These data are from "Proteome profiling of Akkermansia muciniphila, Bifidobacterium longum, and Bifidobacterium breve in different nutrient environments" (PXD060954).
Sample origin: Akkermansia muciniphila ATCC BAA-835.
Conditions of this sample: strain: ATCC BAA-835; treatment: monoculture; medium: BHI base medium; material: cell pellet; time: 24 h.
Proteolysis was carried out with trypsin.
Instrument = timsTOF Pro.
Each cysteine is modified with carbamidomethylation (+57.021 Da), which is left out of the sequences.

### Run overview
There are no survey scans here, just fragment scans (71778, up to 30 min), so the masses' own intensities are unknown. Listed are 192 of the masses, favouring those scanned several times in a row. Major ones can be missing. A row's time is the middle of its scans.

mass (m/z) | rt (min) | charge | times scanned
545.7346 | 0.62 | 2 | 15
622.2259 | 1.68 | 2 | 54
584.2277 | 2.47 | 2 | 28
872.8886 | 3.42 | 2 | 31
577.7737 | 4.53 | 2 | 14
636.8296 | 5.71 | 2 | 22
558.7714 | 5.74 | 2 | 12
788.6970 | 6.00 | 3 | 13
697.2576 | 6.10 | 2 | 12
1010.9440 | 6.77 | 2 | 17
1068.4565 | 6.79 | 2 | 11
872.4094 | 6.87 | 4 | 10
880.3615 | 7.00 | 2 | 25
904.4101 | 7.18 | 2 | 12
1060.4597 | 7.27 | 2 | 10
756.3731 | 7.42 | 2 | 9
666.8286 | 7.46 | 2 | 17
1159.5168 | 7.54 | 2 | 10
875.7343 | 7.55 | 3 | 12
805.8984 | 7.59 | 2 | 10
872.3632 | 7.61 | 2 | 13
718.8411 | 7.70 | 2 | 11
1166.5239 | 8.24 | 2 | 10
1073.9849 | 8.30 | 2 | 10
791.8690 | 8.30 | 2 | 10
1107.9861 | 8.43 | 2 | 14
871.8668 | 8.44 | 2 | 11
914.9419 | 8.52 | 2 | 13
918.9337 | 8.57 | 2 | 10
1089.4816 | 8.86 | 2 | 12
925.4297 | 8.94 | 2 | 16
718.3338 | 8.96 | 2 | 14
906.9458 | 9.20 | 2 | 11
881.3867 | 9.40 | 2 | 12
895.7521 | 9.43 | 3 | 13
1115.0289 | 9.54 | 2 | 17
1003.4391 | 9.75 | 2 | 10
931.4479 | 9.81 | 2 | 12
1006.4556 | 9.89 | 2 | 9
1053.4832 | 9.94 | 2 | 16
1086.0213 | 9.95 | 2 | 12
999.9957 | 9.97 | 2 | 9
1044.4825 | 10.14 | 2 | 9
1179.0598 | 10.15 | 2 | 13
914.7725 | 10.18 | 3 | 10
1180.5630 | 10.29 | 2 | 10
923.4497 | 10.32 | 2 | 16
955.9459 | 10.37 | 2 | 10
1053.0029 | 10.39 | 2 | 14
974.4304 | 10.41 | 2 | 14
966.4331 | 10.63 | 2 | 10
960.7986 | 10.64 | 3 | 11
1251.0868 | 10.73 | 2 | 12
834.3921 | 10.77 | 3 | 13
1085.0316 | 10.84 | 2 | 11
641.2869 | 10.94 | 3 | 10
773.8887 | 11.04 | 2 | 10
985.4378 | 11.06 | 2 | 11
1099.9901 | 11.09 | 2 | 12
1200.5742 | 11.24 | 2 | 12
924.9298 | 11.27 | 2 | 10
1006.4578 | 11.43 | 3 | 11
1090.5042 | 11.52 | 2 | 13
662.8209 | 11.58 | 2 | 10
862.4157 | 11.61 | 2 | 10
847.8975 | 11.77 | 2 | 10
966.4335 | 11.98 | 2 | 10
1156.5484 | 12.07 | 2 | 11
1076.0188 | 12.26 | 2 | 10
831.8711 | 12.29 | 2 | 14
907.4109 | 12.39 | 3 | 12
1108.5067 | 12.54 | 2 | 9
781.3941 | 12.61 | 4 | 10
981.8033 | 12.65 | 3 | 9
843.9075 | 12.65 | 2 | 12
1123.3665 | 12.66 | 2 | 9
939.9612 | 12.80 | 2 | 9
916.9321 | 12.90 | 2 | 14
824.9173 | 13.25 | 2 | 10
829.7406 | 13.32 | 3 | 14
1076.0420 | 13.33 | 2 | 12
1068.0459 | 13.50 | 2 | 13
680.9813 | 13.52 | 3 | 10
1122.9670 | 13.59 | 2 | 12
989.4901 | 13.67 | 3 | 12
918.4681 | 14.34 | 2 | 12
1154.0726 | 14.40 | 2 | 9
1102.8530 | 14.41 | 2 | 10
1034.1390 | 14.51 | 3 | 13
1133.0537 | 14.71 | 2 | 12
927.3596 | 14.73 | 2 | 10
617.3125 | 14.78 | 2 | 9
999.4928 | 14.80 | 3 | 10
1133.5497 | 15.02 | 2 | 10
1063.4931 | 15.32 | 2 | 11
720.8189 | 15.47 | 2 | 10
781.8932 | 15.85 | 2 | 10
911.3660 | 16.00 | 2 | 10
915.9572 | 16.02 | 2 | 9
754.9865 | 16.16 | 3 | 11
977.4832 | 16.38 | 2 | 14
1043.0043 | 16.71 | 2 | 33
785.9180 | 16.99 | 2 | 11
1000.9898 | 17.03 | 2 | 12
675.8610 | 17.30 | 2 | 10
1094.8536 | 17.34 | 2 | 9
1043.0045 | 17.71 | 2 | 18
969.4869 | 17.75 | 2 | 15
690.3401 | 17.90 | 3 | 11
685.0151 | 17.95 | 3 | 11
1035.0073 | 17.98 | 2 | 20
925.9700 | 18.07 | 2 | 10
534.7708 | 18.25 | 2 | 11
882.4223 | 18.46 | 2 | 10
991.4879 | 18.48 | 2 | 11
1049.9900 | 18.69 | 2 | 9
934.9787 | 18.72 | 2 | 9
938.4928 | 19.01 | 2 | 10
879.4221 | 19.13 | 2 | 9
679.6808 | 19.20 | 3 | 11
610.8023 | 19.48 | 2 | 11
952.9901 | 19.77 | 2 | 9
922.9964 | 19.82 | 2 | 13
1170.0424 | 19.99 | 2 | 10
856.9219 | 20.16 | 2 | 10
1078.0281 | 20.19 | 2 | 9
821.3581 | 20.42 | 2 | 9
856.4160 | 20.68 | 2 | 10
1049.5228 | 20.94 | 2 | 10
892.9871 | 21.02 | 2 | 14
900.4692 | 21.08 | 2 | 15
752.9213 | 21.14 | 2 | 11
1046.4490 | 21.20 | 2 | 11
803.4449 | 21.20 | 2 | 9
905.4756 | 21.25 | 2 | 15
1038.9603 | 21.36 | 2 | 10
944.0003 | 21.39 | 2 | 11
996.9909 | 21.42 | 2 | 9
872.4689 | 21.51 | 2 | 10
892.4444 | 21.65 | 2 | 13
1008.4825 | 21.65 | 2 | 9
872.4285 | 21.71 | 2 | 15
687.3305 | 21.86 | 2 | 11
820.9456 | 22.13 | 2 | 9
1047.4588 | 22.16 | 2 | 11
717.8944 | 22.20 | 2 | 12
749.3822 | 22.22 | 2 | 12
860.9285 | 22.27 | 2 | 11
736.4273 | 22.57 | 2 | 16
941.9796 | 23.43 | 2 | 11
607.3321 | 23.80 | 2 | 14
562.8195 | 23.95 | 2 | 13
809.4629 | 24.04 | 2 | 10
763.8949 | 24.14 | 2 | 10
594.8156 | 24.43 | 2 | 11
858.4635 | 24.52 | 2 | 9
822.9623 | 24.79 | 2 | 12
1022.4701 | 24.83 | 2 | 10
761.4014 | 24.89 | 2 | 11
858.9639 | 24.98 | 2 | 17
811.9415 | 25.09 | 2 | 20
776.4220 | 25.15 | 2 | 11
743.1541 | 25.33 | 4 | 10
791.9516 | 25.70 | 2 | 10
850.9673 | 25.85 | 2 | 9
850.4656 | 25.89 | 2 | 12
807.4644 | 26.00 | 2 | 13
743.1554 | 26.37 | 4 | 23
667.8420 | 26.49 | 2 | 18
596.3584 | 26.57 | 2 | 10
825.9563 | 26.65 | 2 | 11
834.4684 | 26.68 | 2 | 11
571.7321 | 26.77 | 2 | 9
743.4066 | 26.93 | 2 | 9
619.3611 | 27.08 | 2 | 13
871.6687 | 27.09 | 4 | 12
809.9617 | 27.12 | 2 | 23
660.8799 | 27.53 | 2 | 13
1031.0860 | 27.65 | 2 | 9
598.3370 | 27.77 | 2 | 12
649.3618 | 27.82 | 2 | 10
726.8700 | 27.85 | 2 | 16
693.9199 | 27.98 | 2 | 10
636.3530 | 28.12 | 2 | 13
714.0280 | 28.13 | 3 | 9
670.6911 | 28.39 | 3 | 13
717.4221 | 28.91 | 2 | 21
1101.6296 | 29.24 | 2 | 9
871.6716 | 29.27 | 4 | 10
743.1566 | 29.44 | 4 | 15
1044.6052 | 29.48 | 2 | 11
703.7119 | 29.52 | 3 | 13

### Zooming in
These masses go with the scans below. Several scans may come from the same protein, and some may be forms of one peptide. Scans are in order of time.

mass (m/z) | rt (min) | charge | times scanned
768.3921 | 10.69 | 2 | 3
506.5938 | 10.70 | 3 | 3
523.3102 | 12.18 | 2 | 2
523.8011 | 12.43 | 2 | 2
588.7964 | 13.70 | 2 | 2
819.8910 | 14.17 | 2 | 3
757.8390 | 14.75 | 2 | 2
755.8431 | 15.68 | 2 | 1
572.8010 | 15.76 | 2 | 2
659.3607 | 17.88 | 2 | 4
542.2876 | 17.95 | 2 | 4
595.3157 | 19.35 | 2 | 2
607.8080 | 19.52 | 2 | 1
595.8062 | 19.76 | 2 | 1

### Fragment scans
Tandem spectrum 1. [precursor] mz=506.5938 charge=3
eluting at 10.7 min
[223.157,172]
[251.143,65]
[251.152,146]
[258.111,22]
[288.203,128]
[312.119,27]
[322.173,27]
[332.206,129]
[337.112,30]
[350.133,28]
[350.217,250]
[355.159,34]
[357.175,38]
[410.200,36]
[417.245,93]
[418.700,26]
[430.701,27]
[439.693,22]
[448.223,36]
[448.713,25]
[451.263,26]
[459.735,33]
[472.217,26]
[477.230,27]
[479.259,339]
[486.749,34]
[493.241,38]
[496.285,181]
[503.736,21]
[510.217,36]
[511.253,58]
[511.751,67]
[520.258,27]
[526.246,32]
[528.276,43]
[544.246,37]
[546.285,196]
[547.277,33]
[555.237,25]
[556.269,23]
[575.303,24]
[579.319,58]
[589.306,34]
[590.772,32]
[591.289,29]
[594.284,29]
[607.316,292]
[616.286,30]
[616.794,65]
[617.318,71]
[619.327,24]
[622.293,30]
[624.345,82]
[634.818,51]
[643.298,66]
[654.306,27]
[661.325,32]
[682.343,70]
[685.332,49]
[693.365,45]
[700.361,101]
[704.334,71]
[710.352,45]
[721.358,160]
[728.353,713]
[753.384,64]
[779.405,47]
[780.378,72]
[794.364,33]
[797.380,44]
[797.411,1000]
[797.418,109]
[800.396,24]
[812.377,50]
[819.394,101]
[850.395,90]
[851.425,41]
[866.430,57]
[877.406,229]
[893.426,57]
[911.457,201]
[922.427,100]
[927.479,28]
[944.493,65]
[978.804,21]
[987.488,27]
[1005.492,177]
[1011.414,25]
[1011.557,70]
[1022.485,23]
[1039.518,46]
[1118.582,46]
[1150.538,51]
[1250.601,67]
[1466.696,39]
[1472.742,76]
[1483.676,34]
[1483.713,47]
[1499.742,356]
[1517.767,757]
Sequences that fit:
  HIVEQNPT[Dehydrated]AEELR (prob. 0.90)
Source protein: Arsenate reductase and related (Amuc_0237, B2UMD1)
Labelled peaks: p 1517.767, b(4) 479.259, b(5) 607.316, b(3) 350.217, y(8) 911.457, y(4) 546.285, a(2) 223.157, b(6) 721.358, b(2) 251.152, b(3)-H2O 332.206, y(2) 288.203, y(7) 797.418, y(6) 700.361, y(3) 417.245, y(7)-NH3 780.378, y(5) 617.318, b(6)-NH3 704.334, y(6)-H2O 682.343, y(11)-NH3 1250.601, y(9)-NH3++ 511.751, a(5) 579.319, y(9)-H2O++ 511.253, y(10)-H2O 1150.538, y(7)-H2O 779.405, y(9) 1039.518, a(6) 693.365, y(4)-H2O 528.276, int VEQ 357.175, int PT[Dehydrated]AEE 510.217, b(9)++ 486.749, b(5)-H2O 589.306, y(9)++ 520.258, a(4) 451.263, b(7)-H2O 800.396, y(9)-NH3 1022.485

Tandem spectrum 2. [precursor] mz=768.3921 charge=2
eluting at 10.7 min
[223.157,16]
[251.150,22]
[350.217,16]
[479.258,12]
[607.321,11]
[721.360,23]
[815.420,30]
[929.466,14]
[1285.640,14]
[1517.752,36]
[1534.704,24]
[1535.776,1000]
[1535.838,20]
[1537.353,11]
Against scan 1, this peptide measures about 18.01 Da heavier. The peaks in common include that scan's b(2), b(3), b(4), b(5) and b(6). Moved by the same mass: that scan's y(7) to 815.420, y(8) to 929.466.
Sequences that fit:
  HIVEQNPTAEELR (prob. 0.90)
Source protein: Arsenate reductase and related (Amuc_0237, B2UMD1)
Labelled peaks: p 1535.776, y(7) 815.420, b(6) 721.360, b(2) 251.150, b(3) 350.217, a(2) 223.157, y(8) 929.466, y(11) 1285.640, b(4) 479.258, b(5) 607.321

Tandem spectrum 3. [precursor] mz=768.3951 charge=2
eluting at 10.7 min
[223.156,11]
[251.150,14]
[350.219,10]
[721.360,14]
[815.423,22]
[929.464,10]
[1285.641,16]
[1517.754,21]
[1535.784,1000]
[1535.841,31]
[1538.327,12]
Same precursor as scan 2 and at about the same time. Shared peaks include scan 2's b(2), b(3), b(6), y(7), y(8) and y(11).
Sequences that fit:
  HIVEQNPTAEELR (prob. 0.90)
Source protein: Arsenate reductase and related (Amuc_0237, B2UMD1)
Labelled peaks: p 1535.784, y(7) 815.423, y(11) 1285.641, b(6) 721.360, b(2) 251.150, a(2) 223.156, y(8) 929.464, b(3) 350.219

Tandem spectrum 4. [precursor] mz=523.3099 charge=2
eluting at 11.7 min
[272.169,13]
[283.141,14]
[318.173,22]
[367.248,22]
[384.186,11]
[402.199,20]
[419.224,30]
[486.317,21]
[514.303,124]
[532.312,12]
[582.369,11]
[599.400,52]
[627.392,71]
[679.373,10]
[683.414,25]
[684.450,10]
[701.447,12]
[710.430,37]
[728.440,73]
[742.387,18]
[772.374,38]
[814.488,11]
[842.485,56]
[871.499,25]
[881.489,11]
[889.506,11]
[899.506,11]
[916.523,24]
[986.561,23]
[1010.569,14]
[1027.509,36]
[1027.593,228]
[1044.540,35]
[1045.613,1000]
Sequences that fit:
  RPIFITNGK (prob. 0.99)
Source protein: Arsenate reductase and related (Amuc_0237, B2UMD1)
Labelled peaks: p 1045.613, b(4) 514.303, b(6) 728.440, b(5) 627.392, b(7) 842.485, a(5) 599.400, b(6)-H2O 710.430, y(4) 419.224, y(8)-H2O 871.499, b(3) 367.248, y(3) 318.173, a(4) 486.317, y(4)-NH3 402.199, y(5) 532.312, y(8) 889.506, b(8) 899.506, a(7) 814.488, b(8)-H2O 881.489, y(6) 679.373

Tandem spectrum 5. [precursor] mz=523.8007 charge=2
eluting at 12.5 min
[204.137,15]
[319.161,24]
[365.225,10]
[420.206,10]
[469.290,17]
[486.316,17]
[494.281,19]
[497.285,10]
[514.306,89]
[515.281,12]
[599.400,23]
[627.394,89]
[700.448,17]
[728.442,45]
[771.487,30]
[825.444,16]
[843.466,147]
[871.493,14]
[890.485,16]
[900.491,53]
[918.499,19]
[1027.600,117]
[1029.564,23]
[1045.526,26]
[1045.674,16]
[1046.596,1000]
Against scan 4, the neutral mass is about 0.98 Da heavier. Recurring here: that scan's b(4), b(5) and b(6). Shifted by that mass: that scan's b(7) to 843.466, b(8) to 900.491, y(3) to 319.161, y(4) to 420.206, y(8) to 890.485.
Sequences that fit:
  RPIFITN[Deamidated]GK (prob. 0.99)
Source protein: Arsenate reductase and related (Amuc_0237, B2UMD1)
Labelled peaks: p 1046.596, b(7) 843.466, b(4) 514.306, b(5) 627.394, b(8) 900.491, b(6) 728.442, y(3) 319.161, a(5) 599.400, a(6) 700.448, a(4) 486.316, b(7)-H2O 825.444, y(8) 890.485, y(2) 204.137, p-NH3++ 515.281, y(4) 420.206, b(4)-NH3 497.285

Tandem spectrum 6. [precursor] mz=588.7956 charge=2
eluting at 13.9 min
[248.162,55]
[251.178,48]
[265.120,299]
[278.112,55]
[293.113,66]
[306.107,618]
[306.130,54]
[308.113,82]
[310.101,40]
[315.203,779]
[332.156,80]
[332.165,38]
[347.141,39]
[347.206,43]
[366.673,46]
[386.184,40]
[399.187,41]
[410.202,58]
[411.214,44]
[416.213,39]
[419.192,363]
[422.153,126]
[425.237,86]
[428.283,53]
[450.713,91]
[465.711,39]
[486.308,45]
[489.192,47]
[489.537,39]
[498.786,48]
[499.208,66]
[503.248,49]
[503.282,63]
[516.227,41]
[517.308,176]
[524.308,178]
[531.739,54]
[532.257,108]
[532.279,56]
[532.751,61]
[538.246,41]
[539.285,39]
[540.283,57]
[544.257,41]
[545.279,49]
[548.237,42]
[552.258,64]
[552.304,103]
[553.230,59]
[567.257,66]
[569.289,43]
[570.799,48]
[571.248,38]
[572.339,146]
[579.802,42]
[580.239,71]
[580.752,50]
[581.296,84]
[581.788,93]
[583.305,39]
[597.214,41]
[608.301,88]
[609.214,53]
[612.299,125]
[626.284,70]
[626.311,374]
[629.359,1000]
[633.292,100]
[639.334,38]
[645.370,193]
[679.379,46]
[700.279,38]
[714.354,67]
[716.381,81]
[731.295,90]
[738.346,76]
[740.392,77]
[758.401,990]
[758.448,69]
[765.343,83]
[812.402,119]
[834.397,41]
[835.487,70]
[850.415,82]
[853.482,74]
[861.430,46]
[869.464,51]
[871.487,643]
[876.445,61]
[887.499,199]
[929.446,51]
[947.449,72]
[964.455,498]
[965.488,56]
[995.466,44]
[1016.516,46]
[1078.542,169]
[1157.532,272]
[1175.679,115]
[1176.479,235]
Sequences that fit:
  SW[Dioxidation]IEGSGLPAK (prob. 0.90)
Source protein: Arsenate reductase and related (Amuc_0237, B2UMD1)
Labelled peaks: y(7) 629.359, y(8) 758.401, y(3) 315.203, y(9) 871.487, b(2) 306.107, b(3) 419.192, y(6) 572.339, b(7)-H2O 731.295, y(8)-H2O 740.392, y(9)-H2O 853.482, a(2) 278.112, y(4) 428.283, y(10)++ 545.279, b(4) 548.237

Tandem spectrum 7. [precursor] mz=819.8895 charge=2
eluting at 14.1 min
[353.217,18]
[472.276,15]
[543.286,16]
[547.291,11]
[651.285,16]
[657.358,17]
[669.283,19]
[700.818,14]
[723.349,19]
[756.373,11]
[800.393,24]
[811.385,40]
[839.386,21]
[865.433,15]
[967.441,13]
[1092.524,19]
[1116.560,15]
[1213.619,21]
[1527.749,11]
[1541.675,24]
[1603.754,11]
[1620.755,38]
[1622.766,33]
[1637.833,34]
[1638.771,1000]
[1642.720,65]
Sequences that fit:
  KWLDEQGISYEDR (prob. 0.90)
Source protein: Arsenate reductase and related (Amuc_0237, B2UMD1)
Labelled peaks: p 1638.771, p-NH3++ 811.385, b(6) 800.393, y(7) 839.386, y(5) 669.283, b(4) 543.286, y(8) 967.441

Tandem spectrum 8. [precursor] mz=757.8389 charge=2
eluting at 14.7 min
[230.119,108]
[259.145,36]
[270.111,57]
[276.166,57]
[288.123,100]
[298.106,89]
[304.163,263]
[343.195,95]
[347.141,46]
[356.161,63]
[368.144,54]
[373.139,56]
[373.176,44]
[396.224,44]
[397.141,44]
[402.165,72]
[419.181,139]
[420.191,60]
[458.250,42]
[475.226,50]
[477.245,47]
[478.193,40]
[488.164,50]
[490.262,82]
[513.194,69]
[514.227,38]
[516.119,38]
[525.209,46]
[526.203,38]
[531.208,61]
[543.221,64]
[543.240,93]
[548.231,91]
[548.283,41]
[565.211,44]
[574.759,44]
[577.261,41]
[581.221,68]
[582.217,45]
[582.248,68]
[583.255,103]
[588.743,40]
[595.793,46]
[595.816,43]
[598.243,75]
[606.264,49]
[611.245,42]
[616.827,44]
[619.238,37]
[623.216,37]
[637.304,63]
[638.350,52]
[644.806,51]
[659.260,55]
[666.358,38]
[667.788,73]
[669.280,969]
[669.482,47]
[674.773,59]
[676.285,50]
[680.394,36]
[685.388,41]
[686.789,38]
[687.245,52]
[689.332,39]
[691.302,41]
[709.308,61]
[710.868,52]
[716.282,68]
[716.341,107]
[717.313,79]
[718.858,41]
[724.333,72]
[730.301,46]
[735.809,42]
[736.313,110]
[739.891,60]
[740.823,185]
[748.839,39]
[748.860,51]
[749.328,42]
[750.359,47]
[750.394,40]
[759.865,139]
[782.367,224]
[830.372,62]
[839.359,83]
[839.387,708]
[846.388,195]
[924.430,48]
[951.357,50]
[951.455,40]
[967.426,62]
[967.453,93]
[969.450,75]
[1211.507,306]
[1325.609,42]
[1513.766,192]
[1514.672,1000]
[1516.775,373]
Relative to scan 7, this peptide measures about 124.10 Da lighter. Recurring here: that scan's y(5), y(7) and y(8). Shifted by that mass: that scan's b(6) to 676.285 (b(5) here).
Sequences that fit:
  W[Trp->Kynurenin]LDEQGISYEDR (prob. 0.90)
Source protein: Arsenate reductase and related (Amuc_0237, B2UMD1)
Labelled peaks: p 1514.672, y(5) 669.280, y(7) 839.387, y(10) 1211.507, b(2) 304.163, y(6) 782.367, b(7) 846.388, y(3) 419.181, y(8) 967.453, b(4) 548.231, y(3)-NH3 402.165, y(4) 582.248, b(6)-NH3 716.282, y(7)++ 420.191, a(2) 276.166, b(5)-NH3 659.260, y(8)-H2O++ 475.226, b(5) 676.285, y(10)++ 606.264, y(4)-NH3 565.211, p-NH3++ 749.328, p-H2O++ 748.839

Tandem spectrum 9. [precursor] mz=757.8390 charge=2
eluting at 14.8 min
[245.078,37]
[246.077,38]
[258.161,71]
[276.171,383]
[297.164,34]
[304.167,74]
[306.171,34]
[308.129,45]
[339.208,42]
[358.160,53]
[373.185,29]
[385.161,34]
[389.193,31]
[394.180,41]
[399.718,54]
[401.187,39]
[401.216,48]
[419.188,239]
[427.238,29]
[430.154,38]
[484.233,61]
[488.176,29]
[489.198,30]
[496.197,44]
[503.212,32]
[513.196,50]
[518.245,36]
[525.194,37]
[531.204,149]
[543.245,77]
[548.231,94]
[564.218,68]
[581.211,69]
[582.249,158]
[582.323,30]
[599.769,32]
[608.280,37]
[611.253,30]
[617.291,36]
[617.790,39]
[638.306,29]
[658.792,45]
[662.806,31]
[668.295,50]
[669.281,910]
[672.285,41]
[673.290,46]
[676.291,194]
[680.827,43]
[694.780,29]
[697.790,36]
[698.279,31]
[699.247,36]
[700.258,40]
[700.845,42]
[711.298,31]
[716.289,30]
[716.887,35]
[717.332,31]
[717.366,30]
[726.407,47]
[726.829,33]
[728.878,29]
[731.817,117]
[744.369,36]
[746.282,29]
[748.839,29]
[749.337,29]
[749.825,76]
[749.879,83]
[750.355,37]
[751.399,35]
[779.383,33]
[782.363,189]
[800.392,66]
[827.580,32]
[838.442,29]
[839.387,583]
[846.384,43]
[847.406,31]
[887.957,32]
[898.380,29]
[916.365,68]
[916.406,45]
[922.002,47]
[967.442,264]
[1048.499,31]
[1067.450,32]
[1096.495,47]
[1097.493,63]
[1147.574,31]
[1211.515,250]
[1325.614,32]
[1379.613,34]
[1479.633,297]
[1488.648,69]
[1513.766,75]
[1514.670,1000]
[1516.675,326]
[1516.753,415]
The same precursor as scan 8 and at about the same time. Shared peaks include scan 8's b(5), b(7), y(4), y(5), y(6), y(7), y(8) and y(10).
Sequences that fit:
  W[Trp->Kynurenin]LDEQGISYEDR (prob. 0.90)
Source protein: Arsenate reductase and related (Amuc_0237, B2UMD1)
Labelled peaks: p 1514.670, y(5) 669.281, y(7) 839.387, a(2) 276.171, y(8) 967.442, y(10) 1211.515, b(3) 419.188, b(5) 676.291, y(6) 782.363, y(4) 582.249, b(4) 548.231, b(2) 304.167, b(9) isotope 1097.493, y(8)++ 484.233, int LDE 358.160, b(9) 1096.495, b(8)-NH3 916.406, b(7) 846.384, b(3)-H2O 401.187, int DEQG 430.154, int DE 245.078, y(11)++ 662.806, b(6)-NH3 716.289, p-NH3++ 749.337, p-H2O++ 748.839

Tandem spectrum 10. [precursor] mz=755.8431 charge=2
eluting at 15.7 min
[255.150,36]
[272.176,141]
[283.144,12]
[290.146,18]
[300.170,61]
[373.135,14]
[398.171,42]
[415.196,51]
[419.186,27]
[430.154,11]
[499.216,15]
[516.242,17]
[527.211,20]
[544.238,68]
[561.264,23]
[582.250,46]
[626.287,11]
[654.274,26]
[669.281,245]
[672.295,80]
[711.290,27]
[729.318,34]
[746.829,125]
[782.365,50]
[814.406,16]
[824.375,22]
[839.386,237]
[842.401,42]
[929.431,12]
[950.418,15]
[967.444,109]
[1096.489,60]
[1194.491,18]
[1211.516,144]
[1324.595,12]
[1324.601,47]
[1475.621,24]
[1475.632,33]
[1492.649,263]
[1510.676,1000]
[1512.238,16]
Against scan 8, the neutral mass is about 3.99 Da lighter. Shared peaks include that scan's y(3), y(4), y(5), y(6), y(7), y(8) and y(10). Moved by the same mass: scan 8's b(2) to 300.170, b(4) to 544.238, b(5) to 672.295, b(7) to 842.401.
Sequences that fit:
  WLDEQGISYEDR (prob. 0.99)
Source protein: Arsenate reductase and related (Amuc_0237, B2UMD1)
Labelled peaks: p 1510.676, y(5) 669.281, y(7) 839.386, y(10) 1211.516, a(2) 272.176, p-H2O++ 746.829, y(8) 967.444, b(5) 672.295, b(4) 544.238, b(2) 300.170, y(9) 1096.489, b(3) 415.196, y(6) 782.365, y(11) 1324.601, y(4) 582.250, b(7) 842.401, b(6) 729.318, y(3) 419.186, y(2) 290.146, y(10)-NH3 1194.491, a(4) 516.242, a(7) 814.406, y(8)-NH3 950.418, int DEQ 373.135, b(8) 929.431, int DEQG 430.154

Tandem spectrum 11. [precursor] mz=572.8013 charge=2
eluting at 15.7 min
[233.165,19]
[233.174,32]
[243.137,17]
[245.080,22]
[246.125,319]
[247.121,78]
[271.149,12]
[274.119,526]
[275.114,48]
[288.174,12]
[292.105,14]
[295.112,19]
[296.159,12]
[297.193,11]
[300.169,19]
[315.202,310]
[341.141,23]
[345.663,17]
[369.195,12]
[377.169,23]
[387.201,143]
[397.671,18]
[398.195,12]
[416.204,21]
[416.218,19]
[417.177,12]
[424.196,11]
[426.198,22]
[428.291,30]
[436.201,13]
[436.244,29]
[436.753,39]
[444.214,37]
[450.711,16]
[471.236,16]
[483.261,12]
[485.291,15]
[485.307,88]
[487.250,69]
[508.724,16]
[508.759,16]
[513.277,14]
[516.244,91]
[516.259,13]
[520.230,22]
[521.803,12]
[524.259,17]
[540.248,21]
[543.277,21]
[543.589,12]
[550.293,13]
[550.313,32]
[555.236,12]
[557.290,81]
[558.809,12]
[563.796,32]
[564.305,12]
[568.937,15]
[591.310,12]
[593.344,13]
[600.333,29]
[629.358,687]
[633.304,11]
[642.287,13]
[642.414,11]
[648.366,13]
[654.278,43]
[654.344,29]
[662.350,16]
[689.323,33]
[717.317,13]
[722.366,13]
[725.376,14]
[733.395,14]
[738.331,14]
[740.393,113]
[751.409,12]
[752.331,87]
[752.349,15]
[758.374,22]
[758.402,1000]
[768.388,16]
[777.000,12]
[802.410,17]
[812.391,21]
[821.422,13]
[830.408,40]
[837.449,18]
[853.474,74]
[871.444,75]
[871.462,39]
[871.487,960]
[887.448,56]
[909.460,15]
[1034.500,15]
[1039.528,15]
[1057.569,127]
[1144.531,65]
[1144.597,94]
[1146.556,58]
Against scan 6, the neutral mass is about 31.99 Da lighter. Shared peaks include that scan's y(3), y(4), y(7), y(8) and y(9). Moved by the same mass: scan 6's b(2) to 274.119, b(3) to 387.201, b(4) to 516.244.
Sequences that fit:
  SWIEGSGLPAK (prob. 0.99)
Source protein: Arsenate reductase and related (Amuc_0237, B2UMD1)
Labelled peaks: y(8) 758.402, y(9) 871.487, y(7) 629.358, b(2) 274.119, a(2) 246.125, y(3) 315.202, b(3) 387.201, y(10) 1057.569, y(8)-H2O 740.393, p 1144.597, b(4) 516.244, y(5) 485.307, y(9)-H2O 853.474, b(8) 830.408, a(7) 689.323, p-H2O++ 563.796, y(4) 428.291, y(9)++ 436.244, b(8)-H2O 812.391, int WI 300.169, a(8) 802.410, b(6)-H2O 642.287, b(7) 717.317, b(3)-H2O 369.195, y(3)-H2O 297.193

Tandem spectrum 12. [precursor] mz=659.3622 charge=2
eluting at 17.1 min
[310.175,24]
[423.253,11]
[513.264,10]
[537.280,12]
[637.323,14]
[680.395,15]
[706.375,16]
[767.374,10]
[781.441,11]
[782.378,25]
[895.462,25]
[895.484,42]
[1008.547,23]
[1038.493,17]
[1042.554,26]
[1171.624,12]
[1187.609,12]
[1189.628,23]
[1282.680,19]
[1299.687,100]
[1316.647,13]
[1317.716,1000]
Sequences that fit:
  KFFNTSGLLYK (prob. 0.99)
Source protein: Arsenate reductase and related (Amuc_0237, B2UMD1)
Labelled peaks: p 1317.716, y(8) 895.484, y(9) 1042.554, b(7) 782.378, b(8) 895.462, y(2) 310.175, b(9) 1008.547, y(10) 1189.628, y(6) 680.395, b(4) 537.280, y(3) 423.253, y(7) 781.441, y(9)-NH3++ 513.264

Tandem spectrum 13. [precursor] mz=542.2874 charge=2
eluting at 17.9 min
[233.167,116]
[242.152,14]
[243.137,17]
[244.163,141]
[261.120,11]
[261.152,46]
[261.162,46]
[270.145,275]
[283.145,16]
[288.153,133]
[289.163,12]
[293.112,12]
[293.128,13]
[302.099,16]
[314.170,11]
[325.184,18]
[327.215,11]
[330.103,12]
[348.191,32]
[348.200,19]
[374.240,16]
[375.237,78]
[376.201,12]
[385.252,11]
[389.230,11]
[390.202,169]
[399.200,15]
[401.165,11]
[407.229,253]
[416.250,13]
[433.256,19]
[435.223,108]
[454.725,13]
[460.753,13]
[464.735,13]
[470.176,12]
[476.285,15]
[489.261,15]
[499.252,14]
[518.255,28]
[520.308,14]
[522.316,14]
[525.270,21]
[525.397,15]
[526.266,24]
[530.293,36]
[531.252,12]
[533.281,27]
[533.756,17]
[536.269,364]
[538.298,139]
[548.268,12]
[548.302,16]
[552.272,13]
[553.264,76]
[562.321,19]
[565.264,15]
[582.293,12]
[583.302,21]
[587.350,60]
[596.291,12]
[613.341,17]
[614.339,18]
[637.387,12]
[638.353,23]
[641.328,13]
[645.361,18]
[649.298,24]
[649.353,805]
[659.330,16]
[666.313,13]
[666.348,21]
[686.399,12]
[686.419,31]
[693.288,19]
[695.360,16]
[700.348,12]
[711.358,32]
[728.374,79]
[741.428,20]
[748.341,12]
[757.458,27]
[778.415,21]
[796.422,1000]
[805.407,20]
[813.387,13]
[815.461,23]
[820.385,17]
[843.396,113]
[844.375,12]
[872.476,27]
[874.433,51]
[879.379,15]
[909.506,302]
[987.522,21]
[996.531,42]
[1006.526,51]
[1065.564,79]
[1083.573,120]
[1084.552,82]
Sequences that fit:
  SSLFIEYPK (prob. 0.99)
Source protein: Arsenate reductase and related (Amuc_0237, B2UMD1)
Labelled peaks: y(6) 796.422, y(5) 649.353, y(4) 536.269, y(7) 909.506, b(3)-H2O 270.145, y(3) 407.229, y(3)-NH3 390.202, y(2) 244.163, b(3) 288.153, p 1083.573, b(4) 435.223, int FIEY 553.264, y(8) 996.531, b(5)-H2O 530.293, int SLF 348.191, y(4)-H2O 518.255, p-H2O++ 533.281, y(6)-H2O 778.415, y(5)++ 325.184, b(5) 548.302, b(6)-H2O 659.330, int LFI 374.240, a(5) 520.308, int EY 293.112, int YP 261.120

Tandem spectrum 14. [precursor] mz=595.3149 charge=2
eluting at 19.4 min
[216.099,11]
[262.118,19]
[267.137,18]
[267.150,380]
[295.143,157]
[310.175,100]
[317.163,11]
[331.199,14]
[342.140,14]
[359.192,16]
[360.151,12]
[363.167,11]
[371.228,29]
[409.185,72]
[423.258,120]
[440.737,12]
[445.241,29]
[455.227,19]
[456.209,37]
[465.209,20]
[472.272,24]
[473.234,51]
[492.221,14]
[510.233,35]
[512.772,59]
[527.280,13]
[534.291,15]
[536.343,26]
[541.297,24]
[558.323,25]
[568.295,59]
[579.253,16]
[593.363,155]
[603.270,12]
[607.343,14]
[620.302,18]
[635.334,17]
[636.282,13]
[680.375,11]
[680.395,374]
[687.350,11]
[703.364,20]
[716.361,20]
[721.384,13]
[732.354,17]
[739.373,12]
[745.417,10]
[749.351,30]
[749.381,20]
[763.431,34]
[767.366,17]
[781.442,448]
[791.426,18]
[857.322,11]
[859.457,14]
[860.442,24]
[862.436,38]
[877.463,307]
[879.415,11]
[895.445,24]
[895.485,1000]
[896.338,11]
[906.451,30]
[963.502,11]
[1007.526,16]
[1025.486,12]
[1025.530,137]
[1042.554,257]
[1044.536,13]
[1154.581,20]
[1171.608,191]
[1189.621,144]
Compared with scan 12, the neutral mass is about 128.09 Da lighter. Shared peaks include scan 12's y(2), y(3), y(6), y(7), y(8) and y(9). Shifted by that mass: that scan's b(4) to 409.185 (b(3) here), b(8) to 767.366 (b(7) here).
Sequences that fit:
  FFNTSGLLYK (prob. 0.99)
Source protein: Arsenate reductase and related (Amuc_0237, B2UMD1)
Labelled peaks: y(8) 895.485, y(7) 781.442, a(2) 267.150, y(6) 680.395, y(9) 1042.554, b(2) 295.143, y(5) 593.363, p 1189.621, y(9)-NH3 1025.530, y(3) 423.258, y(2) 310.175, b(3) 409.185, y(9)-H2O++ 512.772, b(8)-H2O 862.436, b(4) 510.233, y(7)-H2O 763.431, int SGLL 371.228, y(4) 536.343, int FN 262.118, b(7) 767.366, int TSGL 359.192, b(5)-H2O 579.253, b(4)-H2O 492.221, int NTSG 360.151, a(7) 739.373, int NT 216.099, int FNT 363.167

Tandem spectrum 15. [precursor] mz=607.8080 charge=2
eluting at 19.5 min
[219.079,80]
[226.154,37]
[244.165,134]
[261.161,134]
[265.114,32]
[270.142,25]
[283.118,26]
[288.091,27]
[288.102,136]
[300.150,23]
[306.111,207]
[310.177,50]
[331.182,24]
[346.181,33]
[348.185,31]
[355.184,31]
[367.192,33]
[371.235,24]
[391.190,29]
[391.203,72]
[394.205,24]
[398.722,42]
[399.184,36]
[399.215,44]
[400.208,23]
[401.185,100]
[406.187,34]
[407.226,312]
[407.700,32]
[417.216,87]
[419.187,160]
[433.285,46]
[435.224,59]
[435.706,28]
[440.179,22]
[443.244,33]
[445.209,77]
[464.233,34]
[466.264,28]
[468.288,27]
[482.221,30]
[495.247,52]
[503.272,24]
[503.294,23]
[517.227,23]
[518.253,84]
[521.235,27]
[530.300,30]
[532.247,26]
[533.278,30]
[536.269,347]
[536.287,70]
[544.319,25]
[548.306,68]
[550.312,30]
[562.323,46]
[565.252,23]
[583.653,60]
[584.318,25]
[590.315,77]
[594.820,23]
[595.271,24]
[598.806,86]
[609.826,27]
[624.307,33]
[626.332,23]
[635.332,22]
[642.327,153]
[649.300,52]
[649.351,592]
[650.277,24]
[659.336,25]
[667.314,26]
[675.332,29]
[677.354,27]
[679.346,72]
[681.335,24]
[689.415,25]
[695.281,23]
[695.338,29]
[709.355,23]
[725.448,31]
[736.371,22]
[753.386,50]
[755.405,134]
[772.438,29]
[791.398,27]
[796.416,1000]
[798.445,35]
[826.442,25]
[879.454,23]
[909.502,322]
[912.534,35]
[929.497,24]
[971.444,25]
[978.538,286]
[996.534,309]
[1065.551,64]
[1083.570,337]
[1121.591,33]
Compared with scan 13, the neutral mass is about 131.04 Da heavier. Recurring here: that scan's y(2), y(3), y(4), y(5), y(6), y(7) and y(8). Shifted by that mass: scan 13's b(5) to 679.346 (b(6) here).
Sequences that fit:
  MSSLFIEYPK (prob. 0.99)
Source protein: Arsenate reductase and related (Amuc_0237, B2UMD1)
Labelled peaks: y(6) 796.416, y(5) 649.351, y(4) 536.269, y(9) 1083.570, y(7) 909.502, y(3) 407.226, y(8) 996.534, b(3) 306.111, b(3)-H2O 288.102, y(2) 244.165, b(4)-H2O 401.185, p-H2O++ 598.806, y(4)-H2O 518.253, b(2) 219.079, b(6) 679.346, y(9)-H2O 1065.551, int SSLF 435.224, y(2)-H2O 226.154, y(9)-H2O++ 533.278, b(8) 971.444

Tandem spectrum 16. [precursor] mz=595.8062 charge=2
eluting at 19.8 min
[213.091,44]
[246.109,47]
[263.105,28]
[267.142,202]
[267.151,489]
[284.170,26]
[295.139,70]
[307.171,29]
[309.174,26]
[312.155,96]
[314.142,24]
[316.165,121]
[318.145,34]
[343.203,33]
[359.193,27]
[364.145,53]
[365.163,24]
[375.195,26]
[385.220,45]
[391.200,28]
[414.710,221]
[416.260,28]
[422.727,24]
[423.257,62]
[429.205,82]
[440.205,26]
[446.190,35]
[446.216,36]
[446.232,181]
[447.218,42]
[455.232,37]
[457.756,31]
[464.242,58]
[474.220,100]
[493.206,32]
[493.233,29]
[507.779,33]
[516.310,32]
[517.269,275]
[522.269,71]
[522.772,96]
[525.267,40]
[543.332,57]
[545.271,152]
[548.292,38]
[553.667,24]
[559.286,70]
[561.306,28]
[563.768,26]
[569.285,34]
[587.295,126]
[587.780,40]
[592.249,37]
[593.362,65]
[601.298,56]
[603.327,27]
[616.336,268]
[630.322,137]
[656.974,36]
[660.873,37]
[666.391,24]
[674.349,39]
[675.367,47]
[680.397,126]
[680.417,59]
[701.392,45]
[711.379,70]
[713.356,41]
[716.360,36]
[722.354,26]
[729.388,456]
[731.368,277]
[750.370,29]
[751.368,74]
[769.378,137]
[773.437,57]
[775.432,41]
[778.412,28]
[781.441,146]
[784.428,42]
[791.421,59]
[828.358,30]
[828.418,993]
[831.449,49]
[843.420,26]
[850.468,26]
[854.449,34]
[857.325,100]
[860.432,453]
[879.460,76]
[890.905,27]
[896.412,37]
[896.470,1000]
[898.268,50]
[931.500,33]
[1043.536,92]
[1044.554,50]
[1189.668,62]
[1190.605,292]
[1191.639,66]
Against scan 14, the neutral mass is about 0.98 Da heavier. Shared peaks include that scan's b(2), y(3), y(5), y(6) and y(7). Shifted by that mass: that scan's y(8) to 896.470, y(9) to 1043.536.
Sequences that fit:
  FFN[Deamidated]TSGLLYK (prob. 0.99)
Source protein: Arsenate reductase and related (Amuc_0237, B2UMD1)
Labelled peaks: y(8) 896.470, a(2) 267.151, p 1190.605, y(7) 781.441, p-NH3++ 587.295, y(6) 680.397, y(9) 1043.536, y(9)++ 522.269, b(2) 295.139, y(5) 593.362, y(3) 423.257, int TSG 246.109, b(4)-H2O 493.206, int TSGL 359.193

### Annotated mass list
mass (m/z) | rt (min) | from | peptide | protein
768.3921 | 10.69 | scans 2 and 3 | HIVEQNPTAEELR | Arsenate reductase and related (B2UMD1)
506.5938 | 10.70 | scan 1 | HIVEQNPT[Dehydrated]AEELR | Arsenate reductase and related (B2UMD1)
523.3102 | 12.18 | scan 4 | RPIFITNGK | Arsenate reductase and related (B2UMD1)
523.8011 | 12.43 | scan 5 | RPIFITN[Deamidated]GK | Arsenate reductase and related (B2UMD1)
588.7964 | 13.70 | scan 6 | SW[Dioxidation]IEGSGLPAK | Arsenate reductase and related (B2UMD1)
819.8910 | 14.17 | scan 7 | KWLDEQGISYEDR | Arsenate reductase and related (B2UMD1)
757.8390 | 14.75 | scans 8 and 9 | W[Trp->Kynurenin]LDEQGISYEDR | Arsenate reductase and related (B2UMD1)
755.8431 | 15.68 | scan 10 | WLDEQGISYEDR | Arsenate reductase and related (B2UMD1)
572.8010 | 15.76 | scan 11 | SWIEGSGLPAK | Arsenate reductase and related (B2UMD1)
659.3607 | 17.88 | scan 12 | KFFNTSGLLYK | Arsenate reductase and related (B2UMD1)
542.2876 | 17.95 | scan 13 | SSLFIEYPK | Arsenate reductase and related (B2UMD1)
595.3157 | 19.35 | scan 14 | FFNTSGLLYK | Arsenate reductase and related (B2UMD1)
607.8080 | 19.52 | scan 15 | MSSLFIEYPK | Arsenate reductase and related (B2UMD1)
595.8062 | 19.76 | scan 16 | FFN[Deamidated]TSGLLYK | Arsenate reductase and related (B2UMD1)

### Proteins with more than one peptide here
- Scans 1, 2, 3, 4, 5, 6, 7, 8, 9, 10, 11, 12, 13, 14, 15 and 16: 9 peptides of Arsenate reductase and related (Amuc_0237, B2UMD1). These scans cover residues 1-10, 19-66 and 95-103 of its 119 residues.